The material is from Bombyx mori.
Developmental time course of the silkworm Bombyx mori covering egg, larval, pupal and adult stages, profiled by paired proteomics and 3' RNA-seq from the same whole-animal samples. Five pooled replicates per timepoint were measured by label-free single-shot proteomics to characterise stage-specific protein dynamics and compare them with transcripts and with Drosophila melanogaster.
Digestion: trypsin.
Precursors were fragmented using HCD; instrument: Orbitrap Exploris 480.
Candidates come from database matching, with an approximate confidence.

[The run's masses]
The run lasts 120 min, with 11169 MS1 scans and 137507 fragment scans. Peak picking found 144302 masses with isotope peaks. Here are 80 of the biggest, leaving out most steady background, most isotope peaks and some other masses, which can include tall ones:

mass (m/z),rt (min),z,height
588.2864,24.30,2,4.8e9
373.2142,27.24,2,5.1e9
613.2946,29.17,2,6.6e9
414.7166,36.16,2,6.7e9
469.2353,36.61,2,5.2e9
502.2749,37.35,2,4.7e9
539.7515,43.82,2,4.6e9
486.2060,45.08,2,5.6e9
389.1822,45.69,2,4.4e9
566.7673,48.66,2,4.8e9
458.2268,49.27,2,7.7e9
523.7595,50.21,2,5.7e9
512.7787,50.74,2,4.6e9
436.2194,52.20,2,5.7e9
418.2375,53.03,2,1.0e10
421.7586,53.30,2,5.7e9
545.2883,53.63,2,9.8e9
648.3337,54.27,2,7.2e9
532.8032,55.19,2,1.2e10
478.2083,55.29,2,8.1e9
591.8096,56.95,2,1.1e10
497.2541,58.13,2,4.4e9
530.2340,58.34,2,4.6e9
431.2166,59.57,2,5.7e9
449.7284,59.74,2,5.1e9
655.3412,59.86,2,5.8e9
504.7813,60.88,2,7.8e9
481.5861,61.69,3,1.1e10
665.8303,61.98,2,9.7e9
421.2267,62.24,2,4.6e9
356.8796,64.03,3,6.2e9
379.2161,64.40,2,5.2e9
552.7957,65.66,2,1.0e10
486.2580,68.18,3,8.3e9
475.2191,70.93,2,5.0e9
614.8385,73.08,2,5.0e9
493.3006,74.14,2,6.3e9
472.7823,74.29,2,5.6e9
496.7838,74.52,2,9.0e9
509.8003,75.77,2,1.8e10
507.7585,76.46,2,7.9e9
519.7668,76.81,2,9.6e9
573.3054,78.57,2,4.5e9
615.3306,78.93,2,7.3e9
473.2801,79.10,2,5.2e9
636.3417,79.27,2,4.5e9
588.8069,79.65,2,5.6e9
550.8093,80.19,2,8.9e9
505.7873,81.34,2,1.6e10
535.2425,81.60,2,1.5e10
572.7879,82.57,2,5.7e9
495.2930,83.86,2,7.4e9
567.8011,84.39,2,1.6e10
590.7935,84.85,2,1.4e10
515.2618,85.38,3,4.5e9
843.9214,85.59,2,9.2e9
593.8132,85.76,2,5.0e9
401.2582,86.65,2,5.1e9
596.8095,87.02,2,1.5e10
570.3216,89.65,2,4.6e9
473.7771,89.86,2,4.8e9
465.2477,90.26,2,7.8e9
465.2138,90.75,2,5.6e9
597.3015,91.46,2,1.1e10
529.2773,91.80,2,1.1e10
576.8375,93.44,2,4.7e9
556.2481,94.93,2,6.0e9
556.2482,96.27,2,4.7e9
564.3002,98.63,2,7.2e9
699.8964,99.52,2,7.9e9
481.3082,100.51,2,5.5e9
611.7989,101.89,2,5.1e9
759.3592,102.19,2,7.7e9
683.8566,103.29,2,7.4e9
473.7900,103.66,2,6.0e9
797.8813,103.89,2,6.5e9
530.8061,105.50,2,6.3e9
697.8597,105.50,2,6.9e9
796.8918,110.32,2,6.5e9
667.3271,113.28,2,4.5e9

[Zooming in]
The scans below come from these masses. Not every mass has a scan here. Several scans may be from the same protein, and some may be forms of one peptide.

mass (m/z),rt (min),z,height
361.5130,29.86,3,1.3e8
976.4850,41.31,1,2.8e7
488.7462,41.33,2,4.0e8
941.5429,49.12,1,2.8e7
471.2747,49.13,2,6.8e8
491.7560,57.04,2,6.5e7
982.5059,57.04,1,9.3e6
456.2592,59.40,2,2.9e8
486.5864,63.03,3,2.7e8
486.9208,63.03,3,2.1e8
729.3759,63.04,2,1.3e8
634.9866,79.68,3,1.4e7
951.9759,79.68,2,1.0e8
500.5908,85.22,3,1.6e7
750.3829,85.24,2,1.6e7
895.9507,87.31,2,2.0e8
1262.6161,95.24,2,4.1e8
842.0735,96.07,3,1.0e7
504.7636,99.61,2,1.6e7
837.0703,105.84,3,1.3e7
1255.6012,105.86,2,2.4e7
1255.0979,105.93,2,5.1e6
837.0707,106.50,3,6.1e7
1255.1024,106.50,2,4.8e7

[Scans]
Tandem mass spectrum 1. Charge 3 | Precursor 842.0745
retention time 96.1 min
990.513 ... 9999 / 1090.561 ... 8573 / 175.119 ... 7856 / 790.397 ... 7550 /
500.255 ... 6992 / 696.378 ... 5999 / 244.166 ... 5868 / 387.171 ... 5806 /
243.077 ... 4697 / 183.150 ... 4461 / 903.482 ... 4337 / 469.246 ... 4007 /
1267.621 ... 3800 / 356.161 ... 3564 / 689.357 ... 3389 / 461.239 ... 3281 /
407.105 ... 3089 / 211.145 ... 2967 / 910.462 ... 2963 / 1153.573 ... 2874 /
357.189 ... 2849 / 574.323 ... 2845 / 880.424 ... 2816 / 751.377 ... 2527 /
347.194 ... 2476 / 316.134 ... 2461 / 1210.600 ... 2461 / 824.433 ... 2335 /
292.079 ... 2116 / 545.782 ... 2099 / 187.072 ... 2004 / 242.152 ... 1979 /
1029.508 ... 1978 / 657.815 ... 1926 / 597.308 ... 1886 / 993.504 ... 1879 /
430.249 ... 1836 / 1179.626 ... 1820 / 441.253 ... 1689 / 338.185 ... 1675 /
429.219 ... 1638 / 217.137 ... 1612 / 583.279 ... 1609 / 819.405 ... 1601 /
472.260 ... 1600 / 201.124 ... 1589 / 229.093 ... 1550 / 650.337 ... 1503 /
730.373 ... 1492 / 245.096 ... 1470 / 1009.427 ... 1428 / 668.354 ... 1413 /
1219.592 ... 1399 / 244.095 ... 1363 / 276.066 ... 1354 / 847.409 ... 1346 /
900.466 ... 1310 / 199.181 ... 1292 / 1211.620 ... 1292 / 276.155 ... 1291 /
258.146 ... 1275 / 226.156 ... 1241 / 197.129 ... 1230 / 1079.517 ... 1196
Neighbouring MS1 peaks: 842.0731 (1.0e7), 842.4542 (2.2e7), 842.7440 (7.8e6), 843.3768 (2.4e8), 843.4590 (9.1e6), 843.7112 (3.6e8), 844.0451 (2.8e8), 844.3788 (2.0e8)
Ions assigned:
  276.155 y2 +EK
  347.194 y3 +A
  461.239 y4 +N
  574.323 y5 +L
  790.397 y7 +TD
  903.482 y8 +L
  990.513 y9 +S
  1153.573 y10 +Y
  1210.600 y11 +G
  1267.621 y12 +G
  211.145 b2 +IP
  429.219 b4 +M(+15.99)A
  500.255 b5 +A
  597.308 b6 +P
  696.378 b7 +V
  900.466 b9 +FG
  1029.508 b10 +E
  258.146 y2-H2O
  183.150 a2
  472.260 a5
  187.072 int(GE)
  197.129 int(PV)
  201.124 int(SL)
  229.093 int(NN)
  244.095 int(EN)
  245.096 int(PM(+15.99))
  316.134 int(PM(+15.99)A)
  387.171 int(PM(+15.99)AA)
Peptide: IPM(+15.99)AAPVFGENNGGYSLTDLNAEK
ID confidence: 99%
Source protein: Hemolin (A0A8R2R804)

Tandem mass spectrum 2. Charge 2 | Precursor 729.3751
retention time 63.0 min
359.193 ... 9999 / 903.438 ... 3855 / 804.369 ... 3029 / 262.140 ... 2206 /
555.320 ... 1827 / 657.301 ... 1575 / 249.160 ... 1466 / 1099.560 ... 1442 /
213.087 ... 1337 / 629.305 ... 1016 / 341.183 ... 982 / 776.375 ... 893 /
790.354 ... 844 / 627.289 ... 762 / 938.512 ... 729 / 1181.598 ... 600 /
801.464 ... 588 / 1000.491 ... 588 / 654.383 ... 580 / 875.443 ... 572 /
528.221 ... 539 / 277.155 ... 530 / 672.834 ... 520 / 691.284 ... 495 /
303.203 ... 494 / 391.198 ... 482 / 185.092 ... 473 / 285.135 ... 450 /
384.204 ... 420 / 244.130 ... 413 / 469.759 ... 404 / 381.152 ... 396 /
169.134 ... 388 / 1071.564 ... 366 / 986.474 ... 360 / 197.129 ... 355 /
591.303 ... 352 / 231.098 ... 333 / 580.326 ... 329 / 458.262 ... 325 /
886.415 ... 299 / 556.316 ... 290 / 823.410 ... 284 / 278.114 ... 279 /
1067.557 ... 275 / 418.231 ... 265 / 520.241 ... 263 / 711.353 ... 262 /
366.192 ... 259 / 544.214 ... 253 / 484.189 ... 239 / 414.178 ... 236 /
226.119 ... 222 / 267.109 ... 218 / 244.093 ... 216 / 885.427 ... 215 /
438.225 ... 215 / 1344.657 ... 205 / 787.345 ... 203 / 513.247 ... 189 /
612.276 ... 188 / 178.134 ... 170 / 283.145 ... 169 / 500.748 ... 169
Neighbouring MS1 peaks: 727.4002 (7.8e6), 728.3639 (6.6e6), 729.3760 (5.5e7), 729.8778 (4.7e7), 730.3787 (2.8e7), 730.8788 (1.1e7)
Ions assigned:
  262.140 y2 +DK
  359.193 y3 +P
  458.262 y4 +V
  555.320 y5 +P
  654.383 y6 +V
  938.512 y8 +HF
  469.759 y8(2+)
  1067.557 y9 +E
  1181.598 y10 +N
  591.303 y10(2+)
  1344.657 y11 +Y
  672.834 y11(2+)
  277.155 b2 +IY
  391.198 b3 +N
  520.241 b4 +E
  657.301 b5 +H
  804.369 b6 +F
  903.438 b7 +V
  1000.491 b8 +P
  500.748 b8(2+)
  1099.560 b9 +V
  244.130 y2-H2O
  341.183 y3-H2O
  787.345 b6-NH3
  885.427 b7-H2O
  886.415 b7-NH3
  249.160 a2
  629.305 a5
  776.375 a6
  875.443 a7
  1071.564 a9
  169.134 int(VP-CO)
  185.092 int(PD-CO)
  197.129 int(VP)
  213.087 int(PD)
  244.093 int(NE)
  267.109 int(EH)
  278.114 int(YN)
  285.135 int(HF)
  381.152 int(NEH)
  384.204 int(HFV)
  414.178 int(EHF)
  513.247 int(EHFV)
  528.221 int(NEHF)
  544.214 int(YNEH)
Peptide: IYNEHFVPVPDK
ID confidence: 99%
Source protein: Hemolin (A0A8R2R804)

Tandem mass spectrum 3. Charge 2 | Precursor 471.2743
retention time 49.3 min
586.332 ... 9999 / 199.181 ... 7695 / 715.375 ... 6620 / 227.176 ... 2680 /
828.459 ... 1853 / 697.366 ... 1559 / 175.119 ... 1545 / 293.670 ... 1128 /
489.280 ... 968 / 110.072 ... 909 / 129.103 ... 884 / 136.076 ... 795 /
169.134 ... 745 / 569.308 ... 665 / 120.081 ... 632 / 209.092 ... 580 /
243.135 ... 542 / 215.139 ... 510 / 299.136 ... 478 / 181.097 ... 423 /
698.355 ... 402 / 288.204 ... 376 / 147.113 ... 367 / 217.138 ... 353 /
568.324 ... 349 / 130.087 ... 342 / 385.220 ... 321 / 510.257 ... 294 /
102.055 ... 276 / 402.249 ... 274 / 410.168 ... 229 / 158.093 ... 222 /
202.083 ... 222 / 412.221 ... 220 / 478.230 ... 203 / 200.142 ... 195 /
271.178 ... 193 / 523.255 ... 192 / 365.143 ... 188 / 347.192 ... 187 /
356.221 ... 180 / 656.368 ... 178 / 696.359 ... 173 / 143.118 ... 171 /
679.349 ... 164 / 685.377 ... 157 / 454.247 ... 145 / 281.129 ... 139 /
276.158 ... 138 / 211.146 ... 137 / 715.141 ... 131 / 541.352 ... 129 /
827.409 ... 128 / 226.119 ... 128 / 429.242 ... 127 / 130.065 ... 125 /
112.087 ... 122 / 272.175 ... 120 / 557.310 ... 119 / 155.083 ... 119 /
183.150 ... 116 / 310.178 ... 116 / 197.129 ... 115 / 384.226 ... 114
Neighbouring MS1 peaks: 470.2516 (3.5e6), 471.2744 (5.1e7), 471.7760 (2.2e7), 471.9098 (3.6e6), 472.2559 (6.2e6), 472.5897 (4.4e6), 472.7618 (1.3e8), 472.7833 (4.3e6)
Ions assigned:
  175.119 y1 +R
  288.204 y2 +I
  402.249 y3 +N
  489.280 y4 +S
  586.332 y5 +P
  293.670 y5(2+)
  715.375 y6 +E
  828.459 y7 +I
  227.176 b2 +II
  356.221 b3 +E
  158.093 y1-NH3
  271.178 y2-NH3
  385.220 y3-NH3
  568.324 y5-H2O
  569.308 y5-NH3
  697.366 y6-H2O
  698.355 y6-NH3
  199.181 a2
  202.083 int(SN)
  215.139 int(IE-CO)
  243.135 int(IE)
  299.136 int(PSN)
  412.221 int(PSNI)
  102.055 immonium E
  112.087 immonium R-NH3
Peptide: IIEPSNIR
ID confidence: 99%
Source protein: Hemolin (A0A8R2R804)

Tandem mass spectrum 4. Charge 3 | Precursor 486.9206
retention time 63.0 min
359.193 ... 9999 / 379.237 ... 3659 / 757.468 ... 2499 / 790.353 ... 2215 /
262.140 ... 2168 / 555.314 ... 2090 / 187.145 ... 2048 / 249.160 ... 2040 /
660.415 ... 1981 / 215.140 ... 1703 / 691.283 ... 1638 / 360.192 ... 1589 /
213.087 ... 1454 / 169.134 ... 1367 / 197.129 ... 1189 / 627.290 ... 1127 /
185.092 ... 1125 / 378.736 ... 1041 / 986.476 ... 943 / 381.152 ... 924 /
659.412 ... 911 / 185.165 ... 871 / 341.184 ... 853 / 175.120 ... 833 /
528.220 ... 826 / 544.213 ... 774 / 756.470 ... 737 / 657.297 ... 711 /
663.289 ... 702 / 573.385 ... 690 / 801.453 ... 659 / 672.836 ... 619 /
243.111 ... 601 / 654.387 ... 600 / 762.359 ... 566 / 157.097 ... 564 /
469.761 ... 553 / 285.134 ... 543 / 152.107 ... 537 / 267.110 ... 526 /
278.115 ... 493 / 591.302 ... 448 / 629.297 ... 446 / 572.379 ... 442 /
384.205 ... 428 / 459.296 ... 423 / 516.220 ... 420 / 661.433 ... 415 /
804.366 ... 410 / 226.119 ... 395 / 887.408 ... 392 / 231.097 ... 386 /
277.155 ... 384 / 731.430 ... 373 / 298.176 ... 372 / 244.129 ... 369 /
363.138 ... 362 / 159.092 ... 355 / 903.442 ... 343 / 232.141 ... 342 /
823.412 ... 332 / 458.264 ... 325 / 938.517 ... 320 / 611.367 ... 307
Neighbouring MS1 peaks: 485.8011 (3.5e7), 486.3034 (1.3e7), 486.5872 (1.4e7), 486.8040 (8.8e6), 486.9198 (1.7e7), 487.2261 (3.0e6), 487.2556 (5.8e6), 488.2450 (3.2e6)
Ions assigned:
  262.140 y2 +DK
  359.193 y3 +P
  458.264 y4 +V
  555.314 y5 +P
  654.387 y6 +V
  801.453 y7 +F
  938.517 y8 +H
  469.761 y8(2+)
  591.302 y10(2+) +NE
  672.836 y11(2+) +Y
  277.155 b2 +IY
  657.297 b5 +NEH
  804.366 b6 +F
  903.442 b7 +V
  244.129 y2-H2O
  341.184 y3-H2O
  249.160 a2
  381.152 int(NEH)
  384.205 int(HFV)
  528.220 int(NEHF)
  544.213 int(YNEH)
Peptide: IYNEHFVPVPDK via the M+1 peak
ID confidence: 99%
Source protein: Hemolin (A0A8R2R804)

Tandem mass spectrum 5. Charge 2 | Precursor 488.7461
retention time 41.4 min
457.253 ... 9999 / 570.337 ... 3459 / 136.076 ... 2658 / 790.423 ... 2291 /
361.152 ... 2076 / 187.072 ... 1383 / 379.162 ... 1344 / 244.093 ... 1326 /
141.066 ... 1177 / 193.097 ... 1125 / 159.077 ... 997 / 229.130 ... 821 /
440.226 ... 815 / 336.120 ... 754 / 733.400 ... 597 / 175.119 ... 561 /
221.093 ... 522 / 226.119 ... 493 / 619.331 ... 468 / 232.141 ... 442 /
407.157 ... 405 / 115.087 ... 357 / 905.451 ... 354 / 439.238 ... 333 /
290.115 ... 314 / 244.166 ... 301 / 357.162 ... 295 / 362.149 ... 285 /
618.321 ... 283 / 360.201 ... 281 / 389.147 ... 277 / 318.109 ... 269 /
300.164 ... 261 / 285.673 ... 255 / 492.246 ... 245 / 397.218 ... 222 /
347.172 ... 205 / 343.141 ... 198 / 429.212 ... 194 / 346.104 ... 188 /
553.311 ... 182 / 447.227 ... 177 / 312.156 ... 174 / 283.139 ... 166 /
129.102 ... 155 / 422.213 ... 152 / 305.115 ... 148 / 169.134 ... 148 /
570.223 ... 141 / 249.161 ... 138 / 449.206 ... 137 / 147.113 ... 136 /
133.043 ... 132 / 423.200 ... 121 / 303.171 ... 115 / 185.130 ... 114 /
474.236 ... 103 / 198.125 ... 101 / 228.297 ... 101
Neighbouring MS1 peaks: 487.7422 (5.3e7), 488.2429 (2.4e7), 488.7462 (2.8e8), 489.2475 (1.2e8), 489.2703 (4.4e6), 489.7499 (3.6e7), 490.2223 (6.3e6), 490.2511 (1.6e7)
Ions assigned:
  175.119 y1 +R
  232.141 y2 +G
  360.201 y3 +Q
  457.253 y4 +P
  229.130 y4(2+)
  570.337 y5 +L
  285.673 y5(2+)
  733.400 y6 +Y
  790.423 y7 +G
  905.451 y8 +D
  187.072 b2 +AD
  244.093 b3 +G
  407.157 b4 +Y
  440.226 y4-NH3
  553.311 y5-NH3
  389.147 b4-H2O
  159.077 a2
  379.162 a4
  193.097 int(GY-CO)
  198.125 int(PQ-CO)
  221.093 int(GY)
  226.119 int(PQ)
  283.139 int(PQG)
  336.120 int(DGY)
  449.206 int(DGYL)
  136.076 immonium Y
Peptide: ADGYLPQGR
ID confidence: 99%
Source protein: Hemolin (A0A8R2R804)

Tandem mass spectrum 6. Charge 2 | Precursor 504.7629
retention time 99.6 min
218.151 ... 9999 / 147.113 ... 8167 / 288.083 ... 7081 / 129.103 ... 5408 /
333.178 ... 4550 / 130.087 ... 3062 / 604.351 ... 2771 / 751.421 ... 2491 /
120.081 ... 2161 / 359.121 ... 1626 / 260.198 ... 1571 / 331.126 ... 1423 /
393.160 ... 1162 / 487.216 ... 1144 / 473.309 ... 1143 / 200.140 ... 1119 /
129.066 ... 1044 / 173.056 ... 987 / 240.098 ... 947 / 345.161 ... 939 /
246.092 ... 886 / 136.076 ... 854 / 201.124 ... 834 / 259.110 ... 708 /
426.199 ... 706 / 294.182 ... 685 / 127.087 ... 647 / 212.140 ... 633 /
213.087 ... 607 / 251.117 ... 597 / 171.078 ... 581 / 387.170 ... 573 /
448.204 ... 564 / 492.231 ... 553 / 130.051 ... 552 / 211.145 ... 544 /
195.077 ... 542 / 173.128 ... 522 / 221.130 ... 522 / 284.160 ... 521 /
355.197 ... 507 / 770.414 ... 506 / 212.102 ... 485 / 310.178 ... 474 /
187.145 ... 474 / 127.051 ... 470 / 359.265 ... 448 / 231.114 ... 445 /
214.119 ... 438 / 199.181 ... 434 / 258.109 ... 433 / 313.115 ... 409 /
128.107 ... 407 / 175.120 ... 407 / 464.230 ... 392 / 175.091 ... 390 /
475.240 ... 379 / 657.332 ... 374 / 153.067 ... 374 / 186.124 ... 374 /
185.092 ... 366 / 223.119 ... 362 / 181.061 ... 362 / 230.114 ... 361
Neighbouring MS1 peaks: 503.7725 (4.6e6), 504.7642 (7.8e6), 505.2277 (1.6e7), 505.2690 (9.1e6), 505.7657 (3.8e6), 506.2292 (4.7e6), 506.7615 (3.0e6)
Ions assigned:
  147.113 y1 +K
  260.198 y2 +L
  359.265 y3 +V
  473.309 y4 +N
  604.351 y5 +M
  751.421 y6 +F
  258.109 b2 +(+42.01)-NT
  129.103 y1-H2O
  130.087 y1-NH3
  240.098 b2-H2O
  387.170 b3-H2O
  129.066 a1
  230.114 a2
  345.161 int(MNV)
  393.160 int(FMN)
  492.231 int(FMNV)
  120.081 immonium F
Peptide: (+42.01)-NTFMNVLK
ID confidence: 85%
Source protein: Hemolin (A0A8R2R804)

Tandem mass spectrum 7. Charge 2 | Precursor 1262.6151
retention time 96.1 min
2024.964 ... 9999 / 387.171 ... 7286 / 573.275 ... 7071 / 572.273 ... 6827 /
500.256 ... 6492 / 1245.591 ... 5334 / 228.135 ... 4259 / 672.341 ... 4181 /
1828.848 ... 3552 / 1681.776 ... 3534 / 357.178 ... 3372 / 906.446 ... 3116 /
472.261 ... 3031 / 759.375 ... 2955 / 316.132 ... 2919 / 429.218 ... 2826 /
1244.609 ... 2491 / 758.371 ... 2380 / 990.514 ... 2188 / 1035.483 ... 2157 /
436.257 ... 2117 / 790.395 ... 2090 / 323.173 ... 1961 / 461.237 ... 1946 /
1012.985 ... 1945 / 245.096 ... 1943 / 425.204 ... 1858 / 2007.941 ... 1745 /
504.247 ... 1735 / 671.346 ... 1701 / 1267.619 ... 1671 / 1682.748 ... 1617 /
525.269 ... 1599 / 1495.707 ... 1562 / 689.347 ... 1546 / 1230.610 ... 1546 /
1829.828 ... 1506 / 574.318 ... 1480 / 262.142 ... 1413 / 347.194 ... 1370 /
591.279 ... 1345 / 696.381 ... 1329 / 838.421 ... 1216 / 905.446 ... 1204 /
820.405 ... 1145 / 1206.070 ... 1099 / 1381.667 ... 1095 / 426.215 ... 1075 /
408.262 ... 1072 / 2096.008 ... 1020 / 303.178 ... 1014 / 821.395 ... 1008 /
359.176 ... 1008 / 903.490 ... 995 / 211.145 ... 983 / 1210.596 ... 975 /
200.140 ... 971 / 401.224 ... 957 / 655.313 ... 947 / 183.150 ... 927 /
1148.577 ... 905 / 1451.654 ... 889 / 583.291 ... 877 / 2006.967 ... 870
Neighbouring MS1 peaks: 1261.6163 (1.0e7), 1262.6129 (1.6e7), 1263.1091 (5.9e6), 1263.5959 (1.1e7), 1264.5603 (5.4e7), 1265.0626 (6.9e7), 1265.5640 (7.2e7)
Same neutral mass as scan 1, in a different charge state and at about the same time. Recurring here: that scan's y3, y4, y5, y7, y8, y9, y11 and y12.
Ions assigned:
  347.194 y3 +AEK
  461.237 y4 +N
  574.318 y5 +L
  689.347 y6 +D
  790.395 y7 +T
  903.490 y8 +L
  990.514 y9 +S
  1210.596 y11 +GY
  1267.619 y12 +G
  1381.667 y13 +N
  1495.707 y14 +N
  1681.776 y16 +GE
  1828.848 y17 +F
  2024.964 y19 +PV
  1012.985 y19(2+)
  2096.008 y20 +A
  1206.070 y23(2+) +PM(+15.99)A
  211.145 b2 +IP
  429.218 b4 +M(+15.99)A
  500.256 b5 +A
  696.381 b7 +PV
  671.346 y6-H2O
  2006.967 y19-H2O
  2007.941 y19-NH3
  436.257 b5-CH4SO
  183.150 a2
  401.224 a4
  472.261 a5
  1230.610 p-CH4SO(2+)
  316.132 int(PM(+15.99)A)
  387.171 int(PM(+15.99)AA)
  583.291 int(PM(+15.99)AAPV)
Peptide: IPM(+15.99)AAPVFGENNGGYSLTDLNAEK
ID confidence: 90%
Source protein: Hemolin (A0A8R2R804)

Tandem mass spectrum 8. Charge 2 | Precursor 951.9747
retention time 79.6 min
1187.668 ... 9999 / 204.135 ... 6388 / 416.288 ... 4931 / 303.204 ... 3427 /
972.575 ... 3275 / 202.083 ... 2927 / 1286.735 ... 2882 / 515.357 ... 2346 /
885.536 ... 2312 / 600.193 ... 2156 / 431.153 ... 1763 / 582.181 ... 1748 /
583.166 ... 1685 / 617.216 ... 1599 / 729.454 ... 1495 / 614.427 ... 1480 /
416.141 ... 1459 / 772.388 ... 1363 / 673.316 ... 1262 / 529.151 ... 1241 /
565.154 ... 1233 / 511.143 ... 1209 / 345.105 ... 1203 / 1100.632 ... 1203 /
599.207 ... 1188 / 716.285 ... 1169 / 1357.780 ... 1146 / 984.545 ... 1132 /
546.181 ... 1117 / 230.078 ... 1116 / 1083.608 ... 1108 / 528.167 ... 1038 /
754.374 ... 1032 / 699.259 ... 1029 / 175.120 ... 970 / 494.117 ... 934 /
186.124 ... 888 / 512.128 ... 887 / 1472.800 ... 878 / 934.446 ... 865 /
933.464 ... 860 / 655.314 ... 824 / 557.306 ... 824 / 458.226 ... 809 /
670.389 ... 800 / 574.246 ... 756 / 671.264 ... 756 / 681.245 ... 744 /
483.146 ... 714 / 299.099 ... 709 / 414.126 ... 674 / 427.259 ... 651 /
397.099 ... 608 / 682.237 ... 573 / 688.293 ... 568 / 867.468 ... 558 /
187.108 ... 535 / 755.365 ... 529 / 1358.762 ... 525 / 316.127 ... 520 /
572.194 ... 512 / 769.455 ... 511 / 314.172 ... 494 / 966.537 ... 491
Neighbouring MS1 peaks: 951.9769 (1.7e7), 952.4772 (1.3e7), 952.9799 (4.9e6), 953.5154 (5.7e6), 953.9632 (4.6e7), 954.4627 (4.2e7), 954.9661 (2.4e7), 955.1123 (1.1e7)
Ions assigned:
  204.135 y2 +GK
  303.204 y3 +V
  416.288 y4 +L
  515.357 y5 +V
  614.427 y6 +V
  729.454 y7 +D
  885.536 y9 +GV
  972.575 y10 +S
  1100.632 y11 +Q
  1187.668 y12 +S
  1286.735 y13 +V
  1357.780 y14 +A
  1472.800 y15 +D
  202.083 b2 +SN
  316.127 b3 +N
  431.153 b4 +D
  546.181 b5 +D
  617.216 b6 +A
  716.285 b7 +V
  186.124 y2-H2O
  187.108 y2-NH3
  1083.608 y11-NH3
  670.389 y14-H2O(2+)
  299.099 b3-NH3
  414.126 b4-NH3
  528.167 b5-H2O
  529.151 b5-NH3
  599.207 b6-H2O
  600.193 b6-NH3
  699.259 b7-NH3
  688.293 a7
  230.078 int(ND)
  314.172 int(VDV)
  345.105 int(NDD)
  416.141 int(NDDA)
  427.259 int(DVVL)
Peptide: SNNDDAVSQSGVDVVLVGK
ID confidence: 99%
Source protein: Hemolin (A0A8R2R804)

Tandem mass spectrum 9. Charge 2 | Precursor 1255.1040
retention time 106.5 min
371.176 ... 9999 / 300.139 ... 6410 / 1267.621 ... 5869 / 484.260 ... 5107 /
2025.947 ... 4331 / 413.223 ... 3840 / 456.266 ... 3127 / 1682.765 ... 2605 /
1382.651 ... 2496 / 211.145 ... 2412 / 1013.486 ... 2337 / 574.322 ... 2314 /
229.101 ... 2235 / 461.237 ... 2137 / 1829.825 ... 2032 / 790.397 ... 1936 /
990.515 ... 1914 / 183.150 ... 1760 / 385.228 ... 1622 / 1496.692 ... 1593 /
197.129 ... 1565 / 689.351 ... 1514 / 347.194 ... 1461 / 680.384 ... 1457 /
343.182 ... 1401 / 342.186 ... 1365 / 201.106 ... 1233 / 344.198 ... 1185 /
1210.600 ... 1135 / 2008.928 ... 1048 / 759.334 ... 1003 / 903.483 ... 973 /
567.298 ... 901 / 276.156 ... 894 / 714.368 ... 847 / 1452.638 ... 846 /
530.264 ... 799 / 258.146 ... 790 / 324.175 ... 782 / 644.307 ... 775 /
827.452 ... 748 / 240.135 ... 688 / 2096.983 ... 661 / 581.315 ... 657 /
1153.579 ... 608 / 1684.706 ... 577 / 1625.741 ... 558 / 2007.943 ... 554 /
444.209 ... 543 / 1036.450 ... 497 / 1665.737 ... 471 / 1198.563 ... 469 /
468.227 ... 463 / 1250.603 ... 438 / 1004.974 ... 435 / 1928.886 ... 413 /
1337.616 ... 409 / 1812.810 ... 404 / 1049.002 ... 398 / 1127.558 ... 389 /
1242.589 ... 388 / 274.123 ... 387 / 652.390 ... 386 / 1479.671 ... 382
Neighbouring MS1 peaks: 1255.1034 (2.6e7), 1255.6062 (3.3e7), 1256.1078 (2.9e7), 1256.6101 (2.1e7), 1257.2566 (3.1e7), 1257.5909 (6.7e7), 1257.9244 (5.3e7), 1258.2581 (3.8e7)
Compared with scan 1, the neutral mass is about 15.01 Da lighter. Recurring here: that scan's y4, y5, y7, y8, y9, y10, y11 and y12.
Ions assigned:
  276.156 y2 +EK
  347.194 y3 +A
  461.237 y4 +N
  574.322 y5 +L
  689.351 y6 +D
  790.397 y7 +T
  903.483 y8 +L
  990.515 y9 +S
  1153.579 y10 +Y
  1210.600 y11 +G
  1267.621 y12 +G
  1382.651 y13 +N(+0.98)
  1496.692 y14 +N
  1625.741 y15 +E
  1682.765 y16 +G
  1829.825 y17 +F
  1928.886 y18 +V
  2025.947 y19 +P
  1013.486 y19(2+)
  2096.983 y20 +A
  1049.002 y20(2+)
  1198.563 y23(2+) +PMA
  211.145 b2 +IP
  342.186 b3 +M
  413.223 b4 +A
  484.260 b5 +A
  581.315 b6 +P
  680.384 b7 +V
  827.452 b8 +F
  1127.558 b11 +GEN
  1242.589 b12 +N(+0.98)
  258.146 y2-H2O
  444.209 y4-NH3
  1250.603 y12-NH3
  1479.671 y14-NH3
  1665.737 y16-NH3
  1812.810 y17-NH3
  2007.943 y19-H2O
  2008.928 y19-NH3
  324.175 b3-H2O
  183.150 a2
  385.228 a4
  456.266 a5
  652.390 a7
  197.129 int(PV)
  201.106 int(PM-CO)
  229.101 int(PM)
  240.135 int(AAP)
  274.123 int(MAA)
  300.139 int(PMA)
  344.198 int(PVF)
  371.176 int(PMAA)
  468.227 int(PMAAP)
  530.264 int(PVFGE)
  567.298 int(PMAAPV)
  644.307 int(PVFGEN)
Peptide: IPMAAPVFGENN(+0.98)GGYSLTDLNAEK
ID confidence: 99%
Source protein: Hemolin (A0A8R2R804)

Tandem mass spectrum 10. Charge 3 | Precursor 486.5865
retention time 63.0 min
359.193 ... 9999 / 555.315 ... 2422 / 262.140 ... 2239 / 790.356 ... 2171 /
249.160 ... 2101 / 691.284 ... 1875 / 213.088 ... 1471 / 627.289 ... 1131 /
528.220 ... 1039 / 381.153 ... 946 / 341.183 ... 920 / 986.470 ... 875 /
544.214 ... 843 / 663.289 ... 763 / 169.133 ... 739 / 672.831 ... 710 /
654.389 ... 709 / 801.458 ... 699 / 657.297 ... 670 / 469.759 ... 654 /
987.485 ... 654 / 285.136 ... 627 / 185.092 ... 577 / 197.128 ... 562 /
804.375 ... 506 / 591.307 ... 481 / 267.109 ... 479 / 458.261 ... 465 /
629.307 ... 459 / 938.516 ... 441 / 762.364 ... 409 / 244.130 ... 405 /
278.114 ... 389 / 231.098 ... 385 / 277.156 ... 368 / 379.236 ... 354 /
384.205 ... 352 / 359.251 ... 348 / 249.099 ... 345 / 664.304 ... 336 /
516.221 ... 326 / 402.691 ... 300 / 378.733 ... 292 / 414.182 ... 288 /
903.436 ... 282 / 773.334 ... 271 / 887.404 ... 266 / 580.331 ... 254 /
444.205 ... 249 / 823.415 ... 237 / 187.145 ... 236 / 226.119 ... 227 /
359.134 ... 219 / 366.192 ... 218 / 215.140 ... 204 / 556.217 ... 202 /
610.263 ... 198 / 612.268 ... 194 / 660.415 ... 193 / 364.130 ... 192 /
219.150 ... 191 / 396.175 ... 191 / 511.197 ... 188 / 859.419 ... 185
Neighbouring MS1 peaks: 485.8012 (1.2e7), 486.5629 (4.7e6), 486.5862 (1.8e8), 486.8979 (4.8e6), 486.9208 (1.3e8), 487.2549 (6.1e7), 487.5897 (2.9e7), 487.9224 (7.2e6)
The same neutral mass as scan 2, at another charge and at about the same time. The peaks in common include scan 2's y3, y4, y5, y6, y8, y8(2+), y10(2+) and y11(2+).
Ions assigned:
  262.140 y2 +DK
  359.193 y3 +P
  458.261 y4 +V
  555.315 y5 +P
  654.389 y6 +V
  801.458 y7 +F
  938.516 y8 +H
  469.759 y8(2+)
  591.307 y10(2+) +NE
  672.831 y11(2+) +Y
  277.156 b2 +IY
  657.297 b5 +NEH
  804.375 b6 +F
  402.691 b6(2+)
  903.436 b7 +V
  244.130 y2-H2O
  341.183 y3-H2O
  249.160 a2
  629.307 a5
  169.133 int(VP-CO)
  185.092 int(PD-CO)
  197.128 int(VP)
  213.088 int(PD)
  249.099 int(EH-H2O)
  267.109 int(EH)
  278.114 int(YN)
  285.136 int(HF)
  381.153 int(NEH)
  384.205 int(HFV)
  528.220 int(NEHF)
  544.214 int(YNEH)
Peptide: IYNEHFVPVPDK
ID confidence: 99%
Source protein: Hemolin (A0A8R2R804)

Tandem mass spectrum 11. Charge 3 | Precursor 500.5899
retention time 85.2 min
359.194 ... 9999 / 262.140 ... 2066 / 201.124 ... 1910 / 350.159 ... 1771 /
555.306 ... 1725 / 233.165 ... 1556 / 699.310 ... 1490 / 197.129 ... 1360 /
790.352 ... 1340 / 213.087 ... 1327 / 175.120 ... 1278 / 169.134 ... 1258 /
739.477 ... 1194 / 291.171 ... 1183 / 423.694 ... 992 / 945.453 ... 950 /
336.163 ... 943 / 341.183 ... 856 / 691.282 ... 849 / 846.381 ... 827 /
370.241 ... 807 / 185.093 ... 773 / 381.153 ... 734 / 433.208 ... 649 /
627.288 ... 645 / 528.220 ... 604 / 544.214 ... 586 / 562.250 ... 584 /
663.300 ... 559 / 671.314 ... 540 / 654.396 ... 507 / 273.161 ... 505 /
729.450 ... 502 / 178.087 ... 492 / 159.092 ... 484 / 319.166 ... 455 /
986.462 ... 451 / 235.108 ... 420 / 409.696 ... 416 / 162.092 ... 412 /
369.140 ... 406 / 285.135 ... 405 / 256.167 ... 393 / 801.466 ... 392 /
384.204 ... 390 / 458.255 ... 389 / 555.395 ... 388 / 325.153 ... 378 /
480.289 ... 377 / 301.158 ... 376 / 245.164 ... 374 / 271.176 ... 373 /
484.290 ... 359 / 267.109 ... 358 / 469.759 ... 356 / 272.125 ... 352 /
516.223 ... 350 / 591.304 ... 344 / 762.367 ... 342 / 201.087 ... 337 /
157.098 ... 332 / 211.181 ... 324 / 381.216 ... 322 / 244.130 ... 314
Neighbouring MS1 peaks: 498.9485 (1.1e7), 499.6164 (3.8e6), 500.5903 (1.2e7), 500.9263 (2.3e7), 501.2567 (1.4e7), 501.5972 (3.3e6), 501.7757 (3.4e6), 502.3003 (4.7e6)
Compared with scan 10, the neutral mass is about 42.01 Da heavier. Recurring here: that scan's y2, y3, y8(2+) and y10(2+). Shifted by that mass, divided by the ion's charge: scan 10's b2 to 319.166, b5 to 699.310, b6 to 846.381, b6(2+) to 423.694, b7 to 945.453.
Ions assigned:
  262.140 y2 +DK
  359.194 y3 +P
  469.759 y8(2+)
  591.304 y10(2+) +NE
  319.166 b2 +(+42.01)-IY
  433.208 b3 +N
  562.250 b4 +E
  699.310 b5 +H
  350.159 b5(2+)
  846.381 b6 +F
  423.694 b6(2+)
  945.453 b7 +V
  244.130 y2-H2O
  341.183 y3-H2O
  301.158 b2-H2O
  291.171 a2
  671.314 a5
  169.134 int(VP-CO)
  185.093 int(PD-CO)
  197.129 int(VP)
  213.087 int(PD)
  267.109 int(EH)
  285.135 int(HF)
  381.153 int(NEH)
  384.204 int(HFV)
  528.220 int(NEHF)
  544.214 int(YNEH)
Peptide: (+42.01)-IYNEHFVPVPDK
ID confidence: 90%
Source protein: Hemolin (A0A8R2R804)

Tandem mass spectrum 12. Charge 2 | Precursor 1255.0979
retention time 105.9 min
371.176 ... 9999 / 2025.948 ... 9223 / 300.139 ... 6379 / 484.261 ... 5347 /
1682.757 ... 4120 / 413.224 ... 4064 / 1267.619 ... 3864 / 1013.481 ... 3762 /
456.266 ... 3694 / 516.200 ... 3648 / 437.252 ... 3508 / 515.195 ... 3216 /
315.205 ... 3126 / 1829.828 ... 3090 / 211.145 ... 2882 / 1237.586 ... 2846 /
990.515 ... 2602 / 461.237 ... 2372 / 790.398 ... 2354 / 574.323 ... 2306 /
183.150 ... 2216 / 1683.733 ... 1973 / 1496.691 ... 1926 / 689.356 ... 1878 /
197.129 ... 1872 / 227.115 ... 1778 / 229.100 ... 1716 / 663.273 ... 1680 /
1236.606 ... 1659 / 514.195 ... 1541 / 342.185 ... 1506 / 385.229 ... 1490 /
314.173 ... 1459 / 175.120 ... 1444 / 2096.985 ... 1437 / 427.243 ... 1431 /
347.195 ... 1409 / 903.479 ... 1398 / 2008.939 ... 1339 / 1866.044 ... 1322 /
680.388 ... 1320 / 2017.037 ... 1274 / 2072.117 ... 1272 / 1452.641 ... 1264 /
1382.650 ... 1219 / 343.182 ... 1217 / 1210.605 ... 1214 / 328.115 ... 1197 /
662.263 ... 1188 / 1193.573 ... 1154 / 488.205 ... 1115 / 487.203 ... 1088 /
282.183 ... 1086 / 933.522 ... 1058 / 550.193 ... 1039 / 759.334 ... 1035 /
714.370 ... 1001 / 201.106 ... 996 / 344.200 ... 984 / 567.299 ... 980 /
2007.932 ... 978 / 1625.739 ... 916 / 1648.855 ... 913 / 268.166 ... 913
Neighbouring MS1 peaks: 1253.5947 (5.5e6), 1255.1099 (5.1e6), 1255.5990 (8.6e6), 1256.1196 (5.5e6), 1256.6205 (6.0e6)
Same precursor as scan 9. The peaks in common include that scan's y13, y14, y15, y16, y17, y19, y19(2+) and y20.
Ions assigned:
  347.195 y3 +AEK
  461.237 y4 +N
  574.323 y5 +L
  689.356 y6 +D
  790.398 y7 +T
  903.479 y8 +L
  990.515 y9 +S
  1210.605 y11 +GY
  1267.619 y12 +G
  1382.650 y13 +N(+0.98)
  1496.691 y14 +N
  1625.739 y15 +E
  1682.757 y16 +G
  1829.828 y17 +F
  2025.948 y19 +PV
  1013.481 y19(2+)
  2096.985 y20 +A
  211.145 b2 +IP
  342.185 b3 +M
  413.224 b4 +A
  484.261 b5 +A
  680.388 b7 +PV
  1193.573 y11-NH3
  2007.932 y19-H2O
  2008.939 y19-NH3
  183.150 a2
  385.229 a4
  456.266 a5
  197.129 int(PV)
  201.106 int(PM-CO)
  229.100 int(PM)
  268.166 int(APV)
  300.139 int(PMA)
  344.200 int(PVF)
  371.176 int(PMAA)
  567.299 int(PMAAPV)
Peptide: IPMAAPVFGENN(+0.98)GGYSLTDLNAEK
ID confidence: 98%
Source protein: Hemolin (A0A8R2R804)

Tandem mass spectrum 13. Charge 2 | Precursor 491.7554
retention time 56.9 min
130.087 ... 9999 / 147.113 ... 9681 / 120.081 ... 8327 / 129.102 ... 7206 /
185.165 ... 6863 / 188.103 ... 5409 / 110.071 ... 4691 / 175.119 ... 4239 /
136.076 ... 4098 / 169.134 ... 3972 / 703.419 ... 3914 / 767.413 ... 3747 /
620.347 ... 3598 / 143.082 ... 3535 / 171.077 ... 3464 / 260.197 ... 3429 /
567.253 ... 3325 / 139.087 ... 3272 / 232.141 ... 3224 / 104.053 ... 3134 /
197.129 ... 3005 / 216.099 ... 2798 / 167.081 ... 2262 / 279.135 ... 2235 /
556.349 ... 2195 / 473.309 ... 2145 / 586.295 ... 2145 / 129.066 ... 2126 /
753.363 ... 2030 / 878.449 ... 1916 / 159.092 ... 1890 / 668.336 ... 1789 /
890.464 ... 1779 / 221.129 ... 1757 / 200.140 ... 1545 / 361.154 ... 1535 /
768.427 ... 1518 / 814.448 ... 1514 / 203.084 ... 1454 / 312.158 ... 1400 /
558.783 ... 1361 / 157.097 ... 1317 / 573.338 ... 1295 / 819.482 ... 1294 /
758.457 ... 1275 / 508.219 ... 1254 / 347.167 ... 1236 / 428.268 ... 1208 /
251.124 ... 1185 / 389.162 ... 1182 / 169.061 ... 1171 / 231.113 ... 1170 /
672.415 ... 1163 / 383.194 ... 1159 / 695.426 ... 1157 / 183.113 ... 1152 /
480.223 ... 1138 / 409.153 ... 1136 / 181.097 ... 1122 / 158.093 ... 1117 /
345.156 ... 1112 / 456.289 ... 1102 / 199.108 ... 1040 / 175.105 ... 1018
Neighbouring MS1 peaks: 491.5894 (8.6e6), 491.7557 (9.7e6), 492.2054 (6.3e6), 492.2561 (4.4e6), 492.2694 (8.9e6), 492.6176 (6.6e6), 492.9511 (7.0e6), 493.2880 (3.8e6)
Against scan 6, the neutral mass is about 26.01 Da lighter. The peaks in common include scan 6's y1, y2 and y4.
Ions assigned:
  147.113 y1 +K
  260.197 y2 +L
  473.309 y4 +NV
  620.347 y5 +M(+15.99)
  767.413 y6 +F
  216.099 b2 +NT
  129.102 y1-H2O
  130.087 y1-NH3
  556.349 y5-CH4SO
  703.419 y6-CH4SO
  345.156 b3-H2O
  188.103 a2
  361.154 int(M(+15.99)NV)
  409.153 int(FM(+15.99)N)
  104.053 immonium M
  120.081 immonium F
Peptide: NTFM(+15.99)NVLK
ID confidence: 99%
Source protein: Hemolin (A0A8R2R804)

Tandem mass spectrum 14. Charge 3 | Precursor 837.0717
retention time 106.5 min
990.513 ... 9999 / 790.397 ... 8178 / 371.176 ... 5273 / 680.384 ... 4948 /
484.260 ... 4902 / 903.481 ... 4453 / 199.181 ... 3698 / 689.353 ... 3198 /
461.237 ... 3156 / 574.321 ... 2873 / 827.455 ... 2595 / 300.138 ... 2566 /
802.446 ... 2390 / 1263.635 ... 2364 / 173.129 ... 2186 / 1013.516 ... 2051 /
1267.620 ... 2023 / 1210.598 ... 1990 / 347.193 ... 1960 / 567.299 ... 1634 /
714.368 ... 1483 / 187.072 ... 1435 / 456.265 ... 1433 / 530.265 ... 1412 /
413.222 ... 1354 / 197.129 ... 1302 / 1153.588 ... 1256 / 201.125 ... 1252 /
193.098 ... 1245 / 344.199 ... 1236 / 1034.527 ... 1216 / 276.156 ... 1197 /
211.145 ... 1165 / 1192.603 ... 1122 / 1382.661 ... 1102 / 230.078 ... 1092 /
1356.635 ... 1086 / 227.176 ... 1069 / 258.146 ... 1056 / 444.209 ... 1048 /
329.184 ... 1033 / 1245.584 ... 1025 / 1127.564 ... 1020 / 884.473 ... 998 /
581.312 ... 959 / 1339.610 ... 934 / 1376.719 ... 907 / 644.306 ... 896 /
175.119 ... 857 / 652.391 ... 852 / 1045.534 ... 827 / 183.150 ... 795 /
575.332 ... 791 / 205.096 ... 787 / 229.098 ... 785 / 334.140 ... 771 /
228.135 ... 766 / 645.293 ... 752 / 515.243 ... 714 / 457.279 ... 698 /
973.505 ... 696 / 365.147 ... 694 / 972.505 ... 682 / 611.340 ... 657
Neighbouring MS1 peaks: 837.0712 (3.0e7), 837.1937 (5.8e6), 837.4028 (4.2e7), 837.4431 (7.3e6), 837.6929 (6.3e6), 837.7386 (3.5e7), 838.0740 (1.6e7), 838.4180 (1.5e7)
The same neutral mass as scan 9, in a different charge state and at about the same time. Shared peaks include scan 9's y5, y6, y7, y8, y9, y10, y11 and y12.
Ions assigned:
  276.156 y2 +EK
  347.193 y3 +A
  461.237 y4 +N
  574.321 y5 +L
  689.353 y6 +D
  790.397 y7 +T
  903.481 y8 +L
  990.513 y9 +S
  1153.588 y10 +Y
  1210.598 y11 +G
  1267.620 y12 +G
  211.145 b2 +IP
  413.222 b4 +MA
  484.260 b5 +A
  581.312 b6 +P
  680.384 b7 +V
  827.455 b8 +F
  884.473 b9 +G
  1013.516 b10 +E
  1127.564 b11 +N
  1356.635 b14 +N(+0.98)GG
  258.146 y2-H2O
  329.184 y3-H2O
  444.209 y4-NH3
  972.505 y9-H2O
  1339.610 b14-NH3
  183.150 a2
  456.265 a5
  652.391 a7
  173.129 int(SL-CO)
  187.072 int(GE)
  197.129 int(PV)
  201.125 int(SL)
  205.096 int(FG)
  228.135 int(LN)
  230.078 int(NN(+0.98))
  300.138 int(PMA)
  334.140 int(FGE)
  344.199 int(PVF)
  365.147 int(GGYS)
  371.176 int(PMAA)
  530.265 int(PVFGE)
  567.299 int(PMAAPV)
  644.306 int(PVFGEN)
  973.505 y9-H2O M+1
Peptide: IPMAAPVFGENN(+0.98)GGYSLTDLNAEK
ID confidence: 85%
Source protein: Hemolin (A0A8R2R804)

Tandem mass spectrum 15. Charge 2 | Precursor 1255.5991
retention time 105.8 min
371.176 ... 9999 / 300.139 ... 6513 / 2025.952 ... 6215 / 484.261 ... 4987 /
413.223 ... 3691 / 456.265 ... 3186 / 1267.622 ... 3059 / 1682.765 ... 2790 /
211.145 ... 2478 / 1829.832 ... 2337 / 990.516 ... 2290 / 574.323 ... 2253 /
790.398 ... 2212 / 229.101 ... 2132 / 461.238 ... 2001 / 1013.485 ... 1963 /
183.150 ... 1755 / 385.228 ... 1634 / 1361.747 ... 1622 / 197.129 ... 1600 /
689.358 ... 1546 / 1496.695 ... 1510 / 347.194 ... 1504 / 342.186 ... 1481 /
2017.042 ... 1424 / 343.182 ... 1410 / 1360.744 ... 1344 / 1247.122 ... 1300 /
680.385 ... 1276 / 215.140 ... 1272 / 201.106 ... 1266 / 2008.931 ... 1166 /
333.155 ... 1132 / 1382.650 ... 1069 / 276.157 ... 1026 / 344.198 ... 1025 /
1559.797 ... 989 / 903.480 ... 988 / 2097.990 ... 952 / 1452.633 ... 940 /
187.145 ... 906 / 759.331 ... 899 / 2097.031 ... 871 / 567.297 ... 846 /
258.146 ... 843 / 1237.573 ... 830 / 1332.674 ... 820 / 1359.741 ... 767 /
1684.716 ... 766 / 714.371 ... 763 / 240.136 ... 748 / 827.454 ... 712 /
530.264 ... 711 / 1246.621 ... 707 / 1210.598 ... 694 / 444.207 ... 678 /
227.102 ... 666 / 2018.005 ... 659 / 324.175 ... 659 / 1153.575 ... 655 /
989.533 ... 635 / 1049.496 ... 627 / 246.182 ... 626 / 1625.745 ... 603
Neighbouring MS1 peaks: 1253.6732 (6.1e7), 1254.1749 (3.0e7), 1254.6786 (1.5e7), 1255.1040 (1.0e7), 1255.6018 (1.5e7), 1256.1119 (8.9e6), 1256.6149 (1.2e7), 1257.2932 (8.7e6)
Ions assigned:
  276.157 y2 +EK
  347.194 y3 +A
  461.238 y4 +N
  574.323 y5 +L
  790.398 y7 +TD
  903.480 y8 +L
  990.516 y9 +S
  1153.575 y10 +Y
  1210.598 y11 +G
  1267.622 y12 +G
  1382.650 y13 +N(+0.98)
  1496.695 y14 +N
  1625.745 y15 +E
  1682.765 y16 +G
  1829.832 y17 +F
  2025.952 y19 +PV
  1013.485 y19(2+)
  211.145 b2 +IP
  342.186 b3 +M
  413.223 b4 +A
  484.261 b5 +A
  680.385 b7 +PV
  827.454 b8 +F
  258.146 y2-H2O
  444.207 y4-NH3
  2008.931 y19-NH3
  324.175 b3-H2O
  183.150 a2
  385.228 a4
  456.265 a5
  187.145 int(LT-CO)
  197.129 int(PV)
  201.106 int(PM-CO)
  215.140 int(LT)
  229.101 int(PM)
  240.136 int(AAP)
  300.139 int(PMA)
  344.198 int(PVF)
  371.176 int(PMAA)
  530.264 int(PVFGE)
  567.297 int(PMAAPV)
Peptide: IPMAAPVFGENN(+0.98)GGYSLTDLNAEK via the M+1 peak
ID confidence: 90%
Source protein: Hemolin (A0A8R2R804)

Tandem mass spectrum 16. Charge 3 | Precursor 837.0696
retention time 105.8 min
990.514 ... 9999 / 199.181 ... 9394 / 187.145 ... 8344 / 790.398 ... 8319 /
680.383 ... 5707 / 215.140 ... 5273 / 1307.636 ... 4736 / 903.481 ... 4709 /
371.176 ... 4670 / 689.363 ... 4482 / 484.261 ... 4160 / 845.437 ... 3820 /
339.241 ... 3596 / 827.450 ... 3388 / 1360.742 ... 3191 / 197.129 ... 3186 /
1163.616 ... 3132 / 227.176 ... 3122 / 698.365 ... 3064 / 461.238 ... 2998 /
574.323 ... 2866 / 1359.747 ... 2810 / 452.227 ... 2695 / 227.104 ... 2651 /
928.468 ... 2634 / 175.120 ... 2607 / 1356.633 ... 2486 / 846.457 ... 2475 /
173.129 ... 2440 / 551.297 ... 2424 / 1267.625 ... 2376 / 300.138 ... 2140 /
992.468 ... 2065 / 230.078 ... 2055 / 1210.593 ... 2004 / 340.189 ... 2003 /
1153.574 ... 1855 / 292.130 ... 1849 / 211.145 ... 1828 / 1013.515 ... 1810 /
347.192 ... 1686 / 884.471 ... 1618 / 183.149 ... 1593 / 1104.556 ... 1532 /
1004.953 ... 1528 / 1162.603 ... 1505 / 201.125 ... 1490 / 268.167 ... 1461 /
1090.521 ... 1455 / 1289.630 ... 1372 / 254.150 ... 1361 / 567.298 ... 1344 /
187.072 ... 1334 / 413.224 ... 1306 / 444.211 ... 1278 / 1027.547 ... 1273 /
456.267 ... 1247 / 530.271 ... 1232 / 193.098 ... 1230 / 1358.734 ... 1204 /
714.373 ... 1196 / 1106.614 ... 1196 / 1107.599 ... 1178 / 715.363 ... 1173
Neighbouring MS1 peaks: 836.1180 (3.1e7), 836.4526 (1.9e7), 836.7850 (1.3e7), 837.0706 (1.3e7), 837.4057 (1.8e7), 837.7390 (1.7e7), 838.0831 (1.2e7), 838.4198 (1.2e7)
Same neutral mass as scan 12, in a different charge state and at about the same time. The peaks in common include scan 12's y3, y4, y5, y7, y8, y9, y11 and y12.
Ions assigned:
  347.192 y3 +AEK
  461.238 y4 +N
  574.323 y5 +L
  790.398 y7 +TD
  903.481 y8 +L
  990.514 y9 +S
  1153.574 y10 +Y
  1210.593 y11 +G
  1267.625 y12 +G
  211.145 b2 +IP
  413.224 b4 +MA
  484.261 b5 +A
  680.383 b7 +PV
  827.450 b8 +F
  884.471 b9 +G
  1013.515 b10 +E
  1356.633 b14
  444.211 y4-NH3
  1004.953 y19-NH3(2+)
  183.149 a2
  456.267 a5
  230.078 int(N(+0.98)GG)
  268.167 int(APV)
  300.138 int(PMA)
  371.176 int(PMAA)
  567.298 int(PMAAPV)
Peptide: IPMAAPVFGENN(+0.98)GGYSLTDLNAEK
ID confidence: 75%
Other possibilities: IPMAAPVFGEN(+0.98)NGGYSLTDLNAEK, probability 15%
Source protein: Hemolin (A0A8R2R804)

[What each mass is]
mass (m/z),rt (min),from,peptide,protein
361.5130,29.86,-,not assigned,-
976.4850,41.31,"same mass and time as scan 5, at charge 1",ADGYLPQGR,Hemolin (A0A8R2R804)
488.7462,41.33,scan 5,ADGYLPQGR,Hemolin (A0A8R2R804)
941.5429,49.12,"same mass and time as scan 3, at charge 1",IIEPSNIR,Hemolin (A0A8R2R804)
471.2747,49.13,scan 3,IIEPSNIR,Hemolin (A0A8R2R804)
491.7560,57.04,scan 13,NTFM(+15.99)NVLK,Hemolin (A0A8R2R804)
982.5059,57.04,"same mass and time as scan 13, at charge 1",NTFM(+15.99)NVLK,Hemolin (A0A8R2R804)
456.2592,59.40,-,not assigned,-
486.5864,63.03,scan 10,IYNEHFVPVPDK,Hemolin (A0A8R2R804)
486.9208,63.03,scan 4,IYNEHFVPVPDK via the M+1 peak,Hemolin (A0A8R2R804)
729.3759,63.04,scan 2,IYNEHFVPVPDK,Hemolin (A0A8R2R804)
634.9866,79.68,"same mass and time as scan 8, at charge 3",SNNDDAVSQSGVDVVLVGK,Hemolin (A0A8R2R804)
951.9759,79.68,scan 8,SNNDDAVSQSGVDVVLVGK,Hemolin (A0A8R2R804)
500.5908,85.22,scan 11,(+42.01)-IYNEHFVPVPDK,Hemolin (A0A8R2R804)
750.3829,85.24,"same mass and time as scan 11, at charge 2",(+42.01)-IYNEHFVPVPDK,Hemolin (A0A8R2R804)
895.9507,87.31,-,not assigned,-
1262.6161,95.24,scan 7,IPM(+15.99)AAPVFGENNGGYSLTDLNAEK,Hemolin (A0A8R2R804)
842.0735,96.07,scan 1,IPM(+15.99)AAPVFGENNGGYSLTDLNAEK,Hemolin (A0A8R2R804)
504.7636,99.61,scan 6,(+42.01)-NTFMNVLK,Hemolin (A0A8R2R804)
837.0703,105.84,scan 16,IPMAAPVFGENN(+0.98)GGYSLTDLNAEK (uncertain),Hemolin (A0A8R2R804)
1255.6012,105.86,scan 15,IPMAAPVFGENN(+0.98)GGYSLTDLNAEK via the M+1 peak,Hemolin (A0A8R2R804)
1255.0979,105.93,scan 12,IPMAAPVFGENN(+0.98)GGYSLTDLNAEK,Hemolin (A0A8R2R804)
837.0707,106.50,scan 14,IPMAAPVFGENN(+0.98)GGYSLTDLNAEK,Hemolin (A0A8R2R804)
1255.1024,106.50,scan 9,IPMAAPVFGENN(+0.98)GGYSLTDLNAEK,Hemolin (A0A8R2R804)

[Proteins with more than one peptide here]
- Scans 1, 2, 3, 4, 5, 6, 7, 8, 9, 10, 11, 12, 13, 14, 15 and 16: 6 peptides of Hemolin (A0A8R2R804). These scans cover residues 2158-2193, 2235-2253, 2294-2301, 2429-2436 and 2465-2473 of its 4228 residues.